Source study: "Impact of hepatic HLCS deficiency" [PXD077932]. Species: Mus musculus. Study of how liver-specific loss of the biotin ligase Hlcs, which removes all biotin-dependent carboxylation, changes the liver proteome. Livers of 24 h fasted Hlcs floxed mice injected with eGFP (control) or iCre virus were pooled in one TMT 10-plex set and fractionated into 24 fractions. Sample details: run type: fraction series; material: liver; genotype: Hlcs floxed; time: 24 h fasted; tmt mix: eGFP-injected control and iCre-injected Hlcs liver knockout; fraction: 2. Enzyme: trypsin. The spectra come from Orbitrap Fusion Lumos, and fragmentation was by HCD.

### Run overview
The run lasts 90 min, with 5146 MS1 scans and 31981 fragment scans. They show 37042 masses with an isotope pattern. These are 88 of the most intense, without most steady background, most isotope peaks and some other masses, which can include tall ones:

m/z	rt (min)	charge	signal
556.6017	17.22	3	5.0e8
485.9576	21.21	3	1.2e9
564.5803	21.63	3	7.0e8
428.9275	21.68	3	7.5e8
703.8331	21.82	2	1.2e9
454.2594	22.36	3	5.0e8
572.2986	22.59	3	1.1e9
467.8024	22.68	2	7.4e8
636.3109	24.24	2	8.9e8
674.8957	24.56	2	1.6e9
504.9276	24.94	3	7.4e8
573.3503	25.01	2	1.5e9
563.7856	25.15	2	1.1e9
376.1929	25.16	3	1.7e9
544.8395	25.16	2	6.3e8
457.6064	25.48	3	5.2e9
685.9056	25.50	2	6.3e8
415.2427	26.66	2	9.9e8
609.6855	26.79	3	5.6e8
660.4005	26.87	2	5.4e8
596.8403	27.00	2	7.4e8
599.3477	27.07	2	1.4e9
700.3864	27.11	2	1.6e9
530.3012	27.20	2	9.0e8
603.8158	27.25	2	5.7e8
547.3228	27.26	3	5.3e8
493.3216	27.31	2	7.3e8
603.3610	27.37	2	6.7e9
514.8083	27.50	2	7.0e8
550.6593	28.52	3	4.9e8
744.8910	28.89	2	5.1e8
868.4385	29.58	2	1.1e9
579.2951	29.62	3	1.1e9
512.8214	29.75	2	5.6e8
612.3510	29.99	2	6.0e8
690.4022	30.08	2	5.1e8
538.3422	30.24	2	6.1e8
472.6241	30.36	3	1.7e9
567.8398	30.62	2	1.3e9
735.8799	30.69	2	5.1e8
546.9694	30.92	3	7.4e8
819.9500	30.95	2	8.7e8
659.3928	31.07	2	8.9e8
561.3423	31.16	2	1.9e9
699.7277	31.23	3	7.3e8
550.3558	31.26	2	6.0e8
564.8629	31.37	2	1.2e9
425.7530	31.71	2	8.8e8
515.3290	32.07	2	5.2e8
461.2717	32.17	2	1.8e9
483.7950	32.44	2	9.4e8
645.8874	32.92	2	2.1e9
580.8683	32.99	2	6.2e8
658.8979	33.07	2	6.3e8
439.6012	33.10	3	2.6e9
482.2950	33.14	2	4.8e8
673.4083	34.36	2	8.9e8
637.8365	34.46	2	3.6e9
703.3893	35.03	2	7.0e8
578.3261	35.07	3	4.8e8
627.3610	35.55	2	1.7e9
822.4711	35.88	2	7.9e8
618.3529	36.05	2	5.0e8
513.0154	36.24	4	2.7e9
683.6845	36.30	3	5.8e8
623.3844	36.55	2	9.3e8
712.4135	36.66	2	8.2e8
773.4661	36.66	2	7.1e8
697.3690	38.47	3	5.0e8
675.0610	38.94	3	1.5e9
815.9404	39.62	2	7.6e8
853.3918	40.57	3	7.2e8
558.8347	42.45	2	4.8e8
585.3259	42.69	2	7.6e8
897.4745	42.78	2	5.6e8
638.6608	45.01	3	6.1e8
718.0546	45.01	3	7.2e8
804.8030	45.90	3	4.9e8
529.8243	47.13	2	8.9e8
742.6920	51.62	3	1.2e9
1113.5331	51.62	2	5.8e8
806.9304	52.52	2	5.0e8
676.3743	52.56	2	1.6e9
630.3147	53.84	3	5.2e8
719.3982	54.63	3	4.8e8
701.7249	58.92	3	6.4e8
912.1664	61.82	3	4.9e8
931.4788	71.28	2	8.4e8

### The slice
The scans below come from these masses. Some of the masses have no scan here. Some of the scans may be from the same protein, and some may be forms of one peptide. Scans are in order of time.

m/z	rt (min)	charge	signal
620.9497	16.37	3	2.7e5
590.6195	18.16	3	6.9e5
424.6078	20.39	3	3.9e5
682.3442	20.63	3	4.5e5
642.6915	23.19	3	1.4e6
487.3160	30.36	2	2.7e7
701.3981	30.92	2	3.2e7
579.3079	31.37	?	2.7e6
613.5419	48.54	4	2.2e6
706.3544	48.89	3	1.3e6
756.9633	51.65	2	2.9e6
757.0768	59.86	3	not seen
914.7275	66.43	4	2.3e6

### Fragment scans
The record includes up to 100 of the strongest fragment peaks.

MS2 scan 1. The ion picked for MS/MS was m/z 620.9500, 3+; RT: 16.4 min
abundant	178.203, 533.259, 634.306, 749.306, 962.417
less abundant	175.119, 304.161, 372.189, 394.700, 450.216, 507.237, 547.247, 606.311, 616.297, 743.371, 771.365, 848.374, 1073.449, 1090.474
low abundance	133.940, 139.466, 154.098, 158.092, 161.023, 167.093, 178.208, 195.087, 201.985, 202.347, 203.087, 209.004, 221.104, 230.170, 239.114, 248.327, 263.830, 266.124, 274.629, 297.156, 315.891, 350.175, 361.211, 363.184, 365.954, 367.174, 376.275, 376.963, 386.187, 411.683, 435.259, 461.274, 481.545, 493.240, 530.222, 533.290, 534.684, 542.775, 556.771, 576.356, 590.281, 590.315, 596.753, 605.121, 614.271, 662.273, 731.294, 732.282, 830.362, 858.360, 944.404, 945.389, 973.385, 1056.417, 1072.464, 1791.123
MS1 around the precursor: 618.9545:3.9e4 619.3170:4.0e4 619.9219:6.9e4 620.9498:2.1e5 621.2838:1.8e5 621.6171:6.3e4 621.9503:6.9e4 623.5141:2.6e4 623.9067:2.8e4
Ions assigned: 175.119 = y1 +R, 304.161 = y2 +E, 547.247 = y4 +NE, 662.273 = y5 +D, 749.306 = y6 +S, 848.374 = y7 +V, 962.417 = y8 +N, 1090.474 = y9 +Q, 614.271 = y10^2+ +H, 361.211 = b1 +[TMT6plex]-M, 533.259 = b3 +GD, 634.306 = b4 +T, 771.365 = b5 +H, 386.187 = b5^2+, 450.216 = b6^2+ +Q, 507.237 = b7^2+ +N, 556.771 = b8^2+ +V, 158.092 = y1-17, 530.222 = y4-17, 731.294 = y6-18, 732.282 = y6-17, 830.362 = y7-18, 944.404 = y8-18, 945.389 = y8-17, 1072.464 = y9-18, 1073.449 = y9-17, 616.297 = b4-18, 606.311 = a4, 743.371 = a5, 221.104 = TH-18 internal, 239.114 = TH internal, 266.124 = HQ internal, 367.174 = THQ internal, 230.170 = cleaved tag
Proposed sequence: [TMT6plex]-MGDTHQNVSDNEER (confidence 99%)
From: E3 ubiquitin-protein ligase TRIM21 (Trim21, Q3U7K7)

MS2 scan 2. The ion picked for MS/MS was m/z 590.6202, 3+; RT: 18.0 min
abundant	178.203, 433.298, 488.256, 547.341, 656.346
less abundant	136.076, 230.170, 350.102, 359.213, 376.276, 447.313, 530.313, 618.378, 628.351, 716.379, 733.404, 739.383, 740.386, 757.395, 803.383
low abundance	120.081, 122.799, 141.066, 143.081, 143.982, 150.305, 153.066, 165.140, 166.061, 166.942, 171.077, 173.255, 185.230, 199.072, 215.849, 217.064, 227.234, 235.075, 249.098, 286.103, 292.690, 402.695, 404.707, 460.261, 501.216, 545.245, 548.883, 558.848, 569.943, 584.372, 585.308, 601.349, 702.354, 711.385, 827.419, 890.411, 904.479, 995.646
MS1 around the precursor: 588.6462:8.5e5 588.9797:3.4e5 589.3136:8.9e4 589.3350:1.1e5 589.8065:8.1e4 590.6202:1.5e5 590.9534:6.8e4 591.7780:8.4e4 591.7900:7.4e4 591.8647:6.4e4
Ions assigned: 376.276 = y1 +K[TMT6plex], 433.298 = y2 +G, 547.341 = y3 +N, 618.378 = y4 +A, 733.404 = y5 +D, 359.213 = b1 +[TMT6plex]-E, 488.256 = b2 +E, 585.308 = b3 +P, 656.346 = b4 +A, 803.383 = b5 +M[Oxidation], 890.411 = b6 +S, 530.313 = y3-17, 601.349 = y4-17, 716.379 = y5-17, 739.383 = b5-64, 460.261 = a2, 628.351 = a4, 217.064 = M[Oxidation]S-18 internal, 235.075 = M[Oxidation]S internal, 350.102 = SM[Oxidation]D internal, 230.170 = cleaved tag
Proposed sequence: [TMT6plex]-EEPAM[Oxidation]SM[Oxidation]DANGK[TMT6plex] (confidence 99%)
From: Coatomer subunit beta' (Copb2, O55029)

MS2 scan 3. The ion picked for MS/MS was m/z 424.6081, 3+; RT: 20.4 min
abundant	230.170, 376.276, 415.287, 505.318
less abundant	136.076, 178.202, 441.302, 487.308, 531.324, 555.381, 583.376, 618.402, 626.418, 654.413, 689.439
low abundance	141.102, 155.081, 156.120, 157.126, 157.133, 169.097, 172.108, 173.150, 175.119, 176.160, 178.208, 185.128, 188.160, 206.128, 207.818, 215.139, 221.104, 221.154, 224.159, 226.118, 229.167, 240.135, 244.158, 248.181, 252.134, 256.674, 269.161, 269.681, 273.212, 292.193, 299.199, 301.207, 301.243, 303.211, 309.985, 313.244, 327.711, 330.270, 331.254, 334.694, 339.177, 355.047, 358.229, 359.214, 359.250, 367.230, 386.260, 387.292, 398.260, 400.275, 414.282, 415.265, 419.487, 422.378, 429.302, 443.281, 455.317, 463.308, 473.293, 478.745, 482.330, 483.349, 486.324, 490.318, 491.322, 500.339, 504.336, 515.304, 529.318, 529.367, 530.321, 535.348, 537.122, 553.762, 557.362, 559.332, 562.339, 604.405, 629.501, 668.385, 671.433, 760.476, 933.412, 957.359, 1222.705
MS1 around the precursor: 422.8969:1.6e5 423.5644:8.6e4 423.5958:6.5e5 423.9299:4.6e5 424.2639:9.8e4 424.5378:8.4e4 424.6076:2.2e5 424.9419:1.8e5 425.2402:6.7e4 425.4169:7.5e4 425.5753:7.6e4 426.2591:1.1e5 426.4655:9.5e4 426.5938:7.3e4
Ions assigned: 376.276 = y1 +K[TMT6plex], 505.318 = y2 +E, 618.402 = y3 +L, 689.439 = y4 +A, 226.118 = b3 +AGP, 583.376 = b4 +K[TMT6plex], 292.193 = b4^2+, 654.413 = b5 +A, 327.711 = b5^2+, 359.250 = y1-17, 487.308 = y2-18, 244.158 = y2-18^2+, 671.433 = y4-18, 555.381 = a4, 626.418 = a5, 230.170 = cleaved tag
Proposed sequence: AGPK[TMT6plex]ALEK[TMT6plex] (confidence 98%)
From: A-kinase anchor protein 12 (Akap12, Q9WTQ5)

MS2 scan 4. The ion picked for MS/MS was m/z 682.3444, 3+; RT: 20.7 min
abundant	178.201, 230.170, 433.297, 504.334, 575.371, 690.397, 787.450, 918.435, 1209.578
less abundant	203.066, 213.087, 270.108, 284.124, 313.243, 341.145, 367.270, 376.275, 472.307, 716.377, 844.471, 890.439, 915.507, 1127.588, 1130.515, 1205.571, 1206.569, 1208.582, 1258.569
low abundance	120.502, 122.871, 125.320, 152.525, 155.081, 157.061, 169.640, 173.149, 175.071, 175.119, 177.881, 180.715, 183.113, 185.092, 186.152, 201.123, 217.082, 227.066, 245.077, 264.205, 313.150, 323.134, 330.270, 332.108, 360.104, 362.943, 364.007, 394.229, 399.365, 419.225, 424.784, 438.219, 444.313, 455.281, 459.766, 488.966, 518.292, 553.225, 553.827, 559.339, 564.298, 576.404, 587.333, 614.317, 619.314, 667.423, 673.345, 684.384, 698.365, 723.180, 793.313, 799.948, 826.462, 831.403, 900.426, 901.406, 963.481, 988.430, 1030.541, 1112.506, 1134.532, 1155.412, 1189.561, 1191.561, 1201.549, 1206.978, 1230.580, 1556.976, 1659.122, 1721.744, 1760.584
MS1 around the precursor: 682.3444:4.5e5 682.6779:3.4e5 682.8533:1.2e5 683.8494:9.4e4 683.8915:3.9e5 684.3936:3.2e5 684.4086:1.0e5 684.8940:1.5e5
Ions assigned: 376.275 = y1 +K[TMT6plex], 433.297 = y2 +G, 504.334 = y3 +A, 575.371 = y4 +A, 690.397 = y5 +D, 787.450 = y6 +P, 394.229 = y6^2+, 844.471 = y7 +G, 915.507 = y8 +A, 1030.541 = y9 +D, 1127.588 = y10 +P, 564.298 = y10^2+, 799.948 = y12^2+ +NK[TMT6plex], 203.066 = b2 +SD, 332.108 = b3 +E, 918.435 = b6 +DNK[TMT6plex], 1130.515 = b8 +PD, 1201.549 = b9 +A, 1258.569 = b10 +G, 826.462 = y7-18, 900.426 = b6-18, 901.406 = b6-17, 1112.506 = b8-18, 175.071 = a2, 890.439 = a6, 1230.580 = a10, 155.081 = GP internal, 185.092 = PD-28 internal, 213.087 = PD internal, 217.082 = DE-28 internal, 227.066 = DE-18 internal, 245.077 = DE internal, 270.108 = GPD internal, 284.124 = PDA internal, 341.145 = PDAG internal, 360.104 = DED internal, 444.313 = NK[TMT6plex]-28 internal, 472.307 = NK[TMT6plex] internal, 553.225 = PDAGPD internal, 587.333 = DNK[TMT6plex] internal, 684.384 = DNK[TMT6plex]P internal, 716.377 = EDNK[TMT6plex] internal, 230.170 = cleaved tag
Proposed sequence: SDEDNK[TMT6plex]PDAGPDAAGK[TMT6plex] (confidence 99%)
From: A-kinase anchor protein 12 (Akap12, Q9WTQ5)

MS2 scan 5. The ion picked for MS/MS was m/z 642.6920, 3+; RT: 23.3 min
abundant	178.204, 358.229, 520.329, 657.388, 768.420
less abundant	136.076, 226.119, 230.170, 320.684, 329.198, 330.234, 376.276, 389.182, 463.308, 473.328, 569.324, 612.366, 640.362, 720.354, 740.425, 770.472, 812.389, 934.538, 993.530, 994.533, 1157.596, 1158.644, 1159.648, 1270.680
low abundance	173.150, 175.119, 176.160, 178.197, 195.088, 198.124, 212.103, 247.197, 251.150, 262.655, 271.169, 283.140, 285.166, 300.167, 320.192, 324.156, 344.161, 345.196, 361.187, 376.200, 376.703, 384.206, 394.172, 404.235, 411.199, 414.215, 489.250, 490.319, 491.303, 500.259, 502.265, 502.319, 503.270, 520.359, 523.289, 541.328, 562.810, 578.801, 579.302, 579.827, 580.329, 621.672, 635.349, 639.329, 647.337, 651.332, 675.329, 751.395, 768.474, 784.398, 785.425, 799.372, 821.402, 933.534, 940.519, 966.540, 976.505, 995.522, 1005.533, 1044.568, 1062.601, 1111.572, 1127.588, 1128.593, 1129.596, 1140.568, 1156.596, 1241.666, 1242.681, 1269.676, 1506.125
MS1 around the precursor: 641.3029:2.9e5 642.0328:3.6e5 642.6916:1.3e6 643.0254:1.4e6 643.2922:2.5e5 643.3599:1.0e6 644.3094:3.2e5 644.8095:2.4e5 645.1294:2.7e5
Ions assigned: 376.276 = y1 +K[TMT6plex], 463.308 = y2 +S, 520.329 = y3 +G, 657.388 = y4 +H, 329.198 = y4^2+, 770.472 = y5 +L, 933.534 = y6 +Y, 1158.644 = y8 +PQ, 579.827 = y8^2+, 358.229 = b1 +[TMT6plex]-Q, 569.324 = b3 +PN, 640.362 = b4 +A, 768.420 = b5 +Q, 993.530 = b7 +PQ, 1156.596 = b8 +Y, 1269.676 = b9 +L, 502.319 = y3-18, 320.192 = y4-18^2+, 320.684 = y4-17^2+, 1044.568 = y7-17, 635.349 = y9-17^2+, 751.395 = b5-17, 976.505 = b7-17, 330.234 = a1, 541.328 = a3, 612.366 = a4, 740.425 = a5, 1128.593 = a8, 195.088 = HG internal, 198.124 = QP-28 internal, 212.103 = PN internal, 226.119 = QP internal, 251.150 = LH internal, 283.140 = PNA internal, 389.182 = PQY internal, 411.199 = PNAQ internal, 414.215 = YLH internal, 502.265 = PQYL internal, 639.329 = PQYLH internal, 136.076 = immonium Y, 230.170 = cleaved tag, 580.329 = y8^2+ isotope, 934.538 = y6 isotope, 994.533 = b7 isotope
Proposed sequence: [TMT6plex]-QPNAQPQYLHGSK[TMT6plex] (confidence 99%)
From: Cytoplasmic FMR1-interacting protein 1 (Cyfip1, Q7TMB8)

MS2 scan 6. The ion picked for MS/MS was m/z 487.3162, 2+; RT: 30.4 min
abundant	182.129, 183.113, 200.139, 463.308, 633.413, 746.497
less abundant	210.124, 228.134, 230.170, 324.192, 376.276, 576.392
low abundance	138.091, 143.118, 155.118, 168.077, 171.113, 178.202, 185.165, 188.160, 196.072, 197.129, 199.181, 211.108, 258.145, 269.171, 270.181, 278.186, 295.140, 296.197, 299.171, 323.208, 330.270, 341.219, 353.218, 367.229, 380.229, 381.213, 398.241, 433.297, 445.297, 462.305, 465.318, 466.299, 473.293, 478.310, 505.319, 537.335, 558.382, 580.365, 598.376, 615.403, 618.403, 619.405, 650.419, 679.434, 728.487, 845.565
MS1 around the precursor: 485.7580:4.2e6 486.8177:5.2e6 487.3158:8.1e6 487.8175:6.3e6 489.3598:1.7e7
Ions assigned: 376.276 = y1 +K[TMT6plex], 463.308 = y2 +S, 576.392 = y3 +L, 633.413 = y4 +G, 746.497 = y5 +L, 845.565 = y6 +V, 228.134 = b2 +QV, 341.219 = b3 +L, 398.241 = b4 +G, 445.297 = y2-18, 558.382 = y3-18, 615.403 = y4-18, 728.487 = y5-18, 210.124 = b2-18, 211.108 = b2-17, 323.208 = b3-18, 324.192 = b3-17, 380.229 = b4-18, 381.213 = b4-17, 200.139 = a2, 478.310 = precursor-18^2+, 143.118 = LG-28 internal, 171.113 = LG internal, 258.145 = GLS internal, 270.181 = VLG internal, 230.170 = cleaved tag
Proposed sequence: QVLGLSK[TMT6plex] (confidence 99%)
From: GTP cyclohydrolase 1 (Gch1, Q05915)

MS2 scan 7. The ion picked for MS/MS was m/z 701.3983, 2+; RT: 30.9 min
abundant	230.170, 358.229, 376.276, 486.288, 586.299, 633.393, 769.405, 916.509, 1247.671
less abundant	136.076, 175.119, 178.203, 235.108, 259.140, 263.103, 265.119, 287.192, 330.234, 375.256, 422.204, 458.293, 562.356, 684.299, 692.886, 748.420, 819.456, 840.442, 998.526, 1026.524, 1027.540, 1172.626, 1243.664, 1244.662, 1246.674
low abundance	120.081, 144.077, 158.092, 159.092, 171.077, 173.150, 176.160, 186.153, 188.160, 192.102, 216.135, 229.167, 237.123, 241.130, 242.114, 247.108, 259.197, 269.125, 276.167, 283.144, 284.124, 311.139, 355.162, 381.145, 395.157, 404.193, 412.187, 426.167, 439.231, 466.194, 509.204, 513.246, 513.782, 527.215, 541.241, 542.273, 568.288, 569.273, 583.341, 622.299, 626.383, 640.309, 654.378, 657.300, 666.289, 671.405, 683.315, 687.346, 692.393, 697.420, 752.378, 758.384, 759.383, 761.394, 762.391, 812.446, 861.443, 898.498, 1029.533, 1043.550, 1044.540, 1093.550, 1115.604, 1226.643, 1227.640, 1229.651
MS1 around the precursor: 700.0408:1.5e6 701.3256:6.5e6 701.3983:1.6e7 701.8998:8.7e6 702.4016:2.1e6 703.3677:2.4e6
Ions assigned: 376.276 = y1 +K[TMT6plex], 562.356 = y2 +W, 633.393 = y3 +A, 748.420 = y4 +D, 819.456 = y5 +A, 916.509 = y6 +P, 1115.604 = y8 +AQ, 287.192 = b1 +[TMT6plex]-G, 358.229 = b2 +A, 486.288 = b3 +Q, 583.341 = b4 +P, 654.378 = b5 +A, 769.405 = b6 +D, 840.442 = b7 +A, 1026.524 = b8 +W, 898.498 = y6-18, 1027.540 = y7-17, 513.782 = y7-18^2+, 752.378 = b6-17, 259.197 = a1, 330.234 = a2, 458.293 = a3, 626.383 = a5, 812.446 = a7, 998.526 = a8, 692.393 = precursor-18^2+, 692.886 = precursor-17^2+, 284.124 = PAD internal, 355.162 = PADA internal, 541.241 = PADAW internal, 159.092 = immonium W, 230.170 = cleaved tag
Proposed sequence: [TMT6plex]-GAQPADAWK[TMT6plex] (confidence 99%)
From: GTP cyclohydrolase 1 (Gch1, Q05915)

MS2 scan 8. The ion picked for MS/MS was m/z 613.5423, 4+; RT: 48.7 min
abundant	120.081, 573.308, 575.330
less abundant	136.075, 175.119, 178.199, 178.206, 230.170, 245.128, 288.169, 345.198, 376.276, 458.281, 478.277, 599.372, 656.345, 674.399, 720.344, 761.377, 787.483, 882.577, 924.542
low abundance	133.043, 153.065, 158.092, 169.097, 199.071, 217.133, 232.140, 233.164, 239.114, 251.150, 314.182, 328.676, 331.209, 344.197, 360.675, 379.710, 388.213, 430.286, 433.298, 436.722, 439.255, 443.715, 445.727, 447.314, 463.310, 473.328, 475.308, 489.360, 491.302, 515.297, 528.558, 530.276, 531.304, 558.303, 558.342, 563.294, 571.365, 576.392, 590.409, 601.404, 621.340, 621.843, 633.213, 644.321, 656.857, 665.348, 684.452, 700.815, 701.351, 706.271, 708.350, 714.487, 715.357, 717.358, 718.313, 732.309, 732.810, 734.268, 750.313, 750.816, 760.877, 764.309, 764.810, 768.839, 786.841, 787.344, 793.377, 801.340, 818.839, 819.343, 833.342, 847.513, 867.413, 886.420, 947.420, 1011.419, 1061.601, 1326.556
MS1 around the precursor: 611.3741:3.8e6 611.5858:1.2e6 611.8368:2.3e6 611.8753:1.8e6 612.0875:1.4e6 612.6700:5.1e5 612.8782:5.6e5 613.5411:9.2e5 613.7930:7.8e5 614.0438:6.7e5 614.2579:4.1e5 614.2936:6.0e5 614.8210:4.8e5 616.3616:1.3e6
Ions assigned: 175.119 = y1 +R, 232.140 = y2 +G, 331.209 = y3 +V, 478.277 = y4 +F, 575.330 = y5 +P, 288.169 = y5^2+, 674.399 = y6 +V, 787.483 = y7 +L, 924.542 = y8 +H, 1061.601 = y9 +H, 531.304 = y9^2+, 345.198 = b1 +[TMT6plex]-D, 458.281 = b2 +I, 573.308 = b3 +D, 720.344 = b4 +M[Oxidation], 867.413 = b5 +F, 764.309 = b10^2+, 158.092 = y1-17, 314.182 = y3-17, 558.303 = y5-17, 656.345 = b4-64, 1326.556 = b9-64, 430.286 = a2, 217.133 = PF-28 internal, 245.128 = PF internal, 251.150 = HL internal, 344.197 = VPF internal, 120.081 = immonium F, 133.043 = immonium C(cam), 230.170 = cleaved tag, 764.810 = b10^2+ isotope
Proposed sequence: [TMT6plex]-DIDM[Oxidation]FSM[Oxidation]C[Carbamidomethyl]EHHLVPFVGR (confidence 99%)
From: GTP cyclohydrolase 1 (Gch1, Q05915)

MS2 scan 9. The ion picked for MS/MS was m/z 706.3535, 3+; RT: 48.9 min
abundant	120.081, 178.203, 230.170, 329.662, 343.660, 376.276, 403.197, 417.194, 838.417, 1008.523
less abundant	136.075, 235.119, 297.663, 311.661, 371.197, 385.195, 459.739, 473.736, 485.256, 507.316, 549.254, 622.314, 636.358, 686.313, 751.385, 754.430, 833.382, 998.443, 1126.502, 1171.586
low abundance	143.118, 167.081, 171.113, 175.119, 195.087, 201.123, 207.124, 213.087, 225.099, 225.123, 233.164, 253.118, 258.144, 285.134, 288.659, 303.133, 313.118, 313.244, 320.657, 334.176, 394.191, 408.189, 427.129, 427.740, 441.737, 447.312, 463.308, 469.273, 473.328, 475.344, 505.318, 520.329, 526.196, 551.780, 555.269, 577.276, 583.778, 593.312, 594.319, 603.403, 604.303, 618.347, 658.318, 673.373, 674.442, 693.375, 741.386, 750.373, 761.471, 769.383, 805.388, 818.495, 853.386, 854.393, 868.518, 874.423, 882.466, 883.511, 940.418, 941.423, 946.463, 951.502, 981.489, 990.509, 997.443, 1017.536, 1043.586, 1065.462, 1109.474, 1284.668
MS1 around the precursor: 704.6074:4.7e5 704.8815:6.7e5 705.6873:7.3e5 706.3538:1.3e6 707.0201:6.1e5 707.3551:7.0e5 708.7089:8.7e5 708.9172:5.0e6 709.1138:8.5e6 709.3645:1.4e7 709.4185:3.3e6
Ions assigned: 376.276 = y1 +K[TMT6plex], 507.316 = y2 +M, 636.358 = y3 +E, 751.385 = y4 +D, 838.417 = y5 +S, 951.502 = y6 +L, 1008.523 = y7 +G, 1171.586 = y8 +Y, 1284.668 = y9 +L, 549.254 = b3 +[TMT6plex]-GM[Oxidation]D, 686.313 = b4 +H, 343.660 = b4^2+, 833.382 = b5 +F, 417.194 = b5^2+, 946.463 = b6 +L, 473.736 = b6^2+, 555.269 = b7^2+ +Y, 583.778 = b8^2+ +G, 618.347 = y3-18, 990.509 = y7-18, 485.256 = b3-64, 622.314 = b4-64, 769.383 = b5-64, 408.189 = b5-18^2+, 882.466 = b6-64, 658.318 = a4, 805.388 = a5, 143.118 = GL-28 internal, 171.113 = GL internal, 201.123 = LS internal, 258.144 = GLS internal, 285.134 = HF internal, 334.176 = LYG internal, 120.081 = immonium F, 136.075 = immonium Y, 230.170 = cleaved tag
Proposed sequence: [TMT6plex]-GM[Oxidation]DHFLYGLSDEMK[TMT6plex] (confidence 99%)
From: Presequence protease, mitochondrial (Pitrm1, Q8K411)

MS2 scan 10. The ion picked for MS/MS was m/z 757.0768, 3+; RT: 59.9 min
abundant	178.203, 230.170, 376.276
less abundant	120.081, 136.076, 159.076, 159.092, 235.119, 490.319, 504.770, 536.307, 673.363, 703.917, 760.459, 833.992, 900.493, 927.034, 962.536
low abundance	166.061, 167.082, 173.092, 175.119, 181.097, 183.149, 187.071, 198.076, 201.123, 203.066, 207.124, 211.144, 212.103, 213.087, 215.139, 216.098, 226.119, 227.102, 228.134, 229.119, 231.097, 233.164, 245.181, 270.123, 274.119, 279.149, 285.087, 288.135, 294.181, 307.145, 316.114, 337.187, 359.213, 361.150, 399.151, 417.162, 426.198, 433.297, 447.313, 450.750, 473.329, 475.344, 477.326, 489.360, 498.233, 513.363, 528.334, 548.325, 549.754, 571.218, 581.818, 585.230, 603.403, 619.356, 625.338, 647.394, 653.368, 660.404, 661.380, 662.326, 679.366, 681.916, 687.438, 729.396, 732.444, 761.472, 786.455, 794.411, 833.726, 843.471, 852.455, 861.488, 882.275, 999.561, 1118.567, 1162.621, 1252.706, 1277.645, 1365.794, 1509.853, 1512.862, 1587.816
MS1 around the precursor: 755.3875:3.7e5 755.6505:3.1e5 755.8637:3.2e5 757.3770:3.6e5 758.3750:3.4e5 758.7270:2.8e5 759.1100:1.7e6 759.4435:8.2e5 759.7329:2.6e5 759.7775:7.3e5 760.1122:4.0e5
Ions assigned: 376.276 = y1 +K[TMT6plex], 490.319 = y2 +N, 603.403 = y3 +L, 732.444 = y4 +E, 861.488 = y5 +E, 962.536 = y6 +T, 660.404 = y7^2+ +K[TMT6plex], 703.917 = y8^2+ +S, 760.459 = y9^2+ +L, 833.992 = y10^2+ +F, 927.034 = y11^2+ +W, 187.071 = b2 +DA, 316.114 = b3 +E, 417.162 = b4 +T, 843.471 = y5-18, 399.151 = b4-18, 585.230 = b5-18, 159.076 = a2, 120.081 = immonium F, 159.092 = immonium W, 230.170 = cleaved tag
Proposed sequence: DAETWFLSK[TMT6plex]TEELNK[TMT6plex] (confidence 99%)
From: Keratin, type I cytoskeletal 16 (KRT16, P08779, Homo sapiens) (or a close relative), a common contaminant

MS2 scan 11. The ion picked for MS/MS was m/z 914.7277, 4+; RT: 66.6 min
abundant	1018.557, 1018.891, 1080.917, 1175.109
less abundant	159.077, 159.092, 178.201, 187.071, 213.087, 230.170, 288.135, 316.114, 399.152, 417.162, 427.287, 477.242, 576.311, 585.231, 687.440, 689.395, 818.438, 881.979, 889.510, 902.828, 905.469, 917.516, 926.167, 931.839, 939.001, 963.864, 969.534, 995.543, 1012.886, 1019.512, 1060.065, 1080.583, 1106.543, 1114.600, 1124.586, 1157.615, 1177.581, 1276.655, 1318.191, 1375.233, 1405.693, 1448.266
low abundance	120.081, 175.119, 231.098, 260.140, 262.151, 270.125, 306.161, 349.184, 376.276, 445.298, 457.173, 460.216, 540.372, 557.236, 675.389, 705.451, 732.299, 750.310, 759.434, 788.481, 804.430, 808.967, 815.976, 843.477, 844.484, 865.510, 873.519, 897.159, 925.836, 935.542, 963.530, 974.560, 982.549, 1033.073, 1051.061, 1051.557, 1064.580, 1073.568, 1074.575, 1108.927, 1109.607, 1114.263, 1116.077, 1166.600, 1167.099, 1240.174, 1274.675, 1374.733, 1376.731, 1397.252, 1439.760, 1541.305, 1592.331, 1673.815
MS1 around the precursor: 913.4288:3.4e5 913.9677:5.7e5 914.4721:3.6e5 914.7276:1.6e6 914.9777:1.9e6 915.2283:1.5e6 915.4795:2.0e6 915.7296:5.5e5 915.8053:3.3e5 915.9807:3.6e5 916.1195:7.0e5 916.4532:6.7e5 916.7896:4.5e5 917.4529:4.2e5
Compared with scan 10, the neutral mass is about 1386.67 Da heavier. Recurring here: that scan's b2, b3 and b4. Shifted by that mass, divided by the ion's charge: that scan's y8^2+ to 1397.252 (y21^2+ here).
Ions assigned: 175.119 = y1 +R, 262.151 = y2 +S, 349.184 = y3 +S, 477.242 = y4 +Q, 576.311 = y5 +V, 689.395 = y6 +L, 818.438 = y7 +E, 905.469 = y8 +S, 1019.512 = y9 +N, 1106.543 = y10 +S, 1177.581 = y11 +A, 1276.655 = y12 +V, 1405.693 = y13 +E, 881.979 = y14^2+ +K[TMT6plex], 939.001 = y15^2+ +N, 995.543 = y16^2+ +L, 1060.065 = y17^2+ +E, 1124.586 = y18^2+ +E, 1175.109 = y19^2+ +T, 902.828 = y20^3+ +K[TMT6plex], 1397.252 = y21^2+ +S, 931.839 = y21^3+, 969.534 = y22^3+ +L, 1018.557 = y23^3+ +F, 1080.583 = y24^3+ +W, 1114.263 = y25^3+ +T, 187.071 = b2 +DA, 316.114 = b3 +E, 417.162 = b4 +T, 750.310 = b6 +WF, 460.216 = y4-17, 1051.061 = y17-18^2+, 1051.557 = y17-17^2+, 1116.077 = y18-17^2+, 1166.600 = y19-17^2+, 399.152 = b4-18, 585.231 = b5-18, 732.299 = b6-18, 159.077 = a2, 213.087 = ET-18 internal, 231.098 = ET internal, 260.140 = TW-28 internal, 270.125 = TW-18 internal, 288.135 = TW internal, 427.287 = SK[TMT6plex]-18 internal, 445.298 = SK[TMT6plex] internal, 675.389 = SK[TMT6plex]TE internal, 705.451 = FLSK[TMT6plex] internal, 120.081 = immonium F, 159.092 = immonium W, 230.170 = cleaved tag, 1018.891 = y23^3+ isotope, 1080.917 = y24^3+ isotope, 1167.099 = y19-17^2+ isotope
Proposed sequence: DAETWFLSK[TMT6plex]TEELNK[TMT6plex]EVASNSELVQSSR (confidence 99%)
From: Keratin, type I cytoskeletal 16 (KRT16, P08779, Homo sapiens) (or a close relative), a common contaminant

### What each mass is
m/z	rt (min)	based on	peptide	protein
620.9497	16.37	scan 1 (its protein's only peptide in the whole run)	[TMT6plex]-MGDTHQNVSDNEER	Trim21 (rests on one peptide)
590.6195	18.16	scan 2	[TMT6plex]-EEPAM[Oxidation]SM[Oxidation]DANGK[TMT6plex]	Copb2
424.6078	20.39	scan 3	AGPK[TMT6plex]ALEK[TMT6plex]	Akap12
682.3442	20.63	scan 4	SDEDNK[TMT6plex]PDAGPDAAGK[TMT6plex]	Akap12
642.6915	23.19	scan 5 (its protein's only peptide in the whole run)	[TMT6plex]-QPNAQPQYLHGSK[TMT6plex]	Cyfip1 (rests on one peptide)
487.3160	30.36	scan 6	QVLGLSK[TMT6plex]	Gch1
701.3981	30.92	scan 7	[TMT6plex]-GAQPADAWK[TMT6plex]	Gch1
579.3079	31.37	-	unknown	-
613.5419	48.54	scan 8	[TMT6plex]-DIDM[Oxidation]FSM[Oxidation]C[Carbamidomethyl]EHHLVPFVGR	Gch1
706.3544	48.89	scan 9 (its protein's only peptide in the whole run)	[TMT6plex]-GM[Oxidation]DHFLYGLSDEMK[TMT6plex]	Pitrm1 (rests on one peptide)
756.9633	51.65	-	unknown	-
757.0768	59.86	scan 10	DAETWFLSK[TMT6plex]TEELNK[TMT6plex]	KRT16 of Homo sapiens (or a close relative), a contaminant
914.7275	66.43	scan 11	DAETWFLSK[TMT6plex]TEELNK[TMT6plex]EVASNSELVQSSR	KRT16 of Homo sapiens (or a close relative), a contaminant

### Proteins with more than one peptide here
- Scans 3 and 4: 2 peptides of A-kinase anchor protein 12 (Akap12, Q9WTQ5). These scans cover residues 1044-1051 and 1469-1484 of its 1684 residues.
- Scans 6, 7 and 8: 3 peptides of GTP cyclohydrolase 1 (Gch1, Q05915). These scans cover residues 37-45, 125-142 and 152-158 of its 241 residues.
- Scans 10 and 11: 2 peptides of Keratin, type I cytoskeletal 16 (KRT16, P08779, Homo sapiens), a common contaminant. These scans cover residues 303-330 of its 473 residues.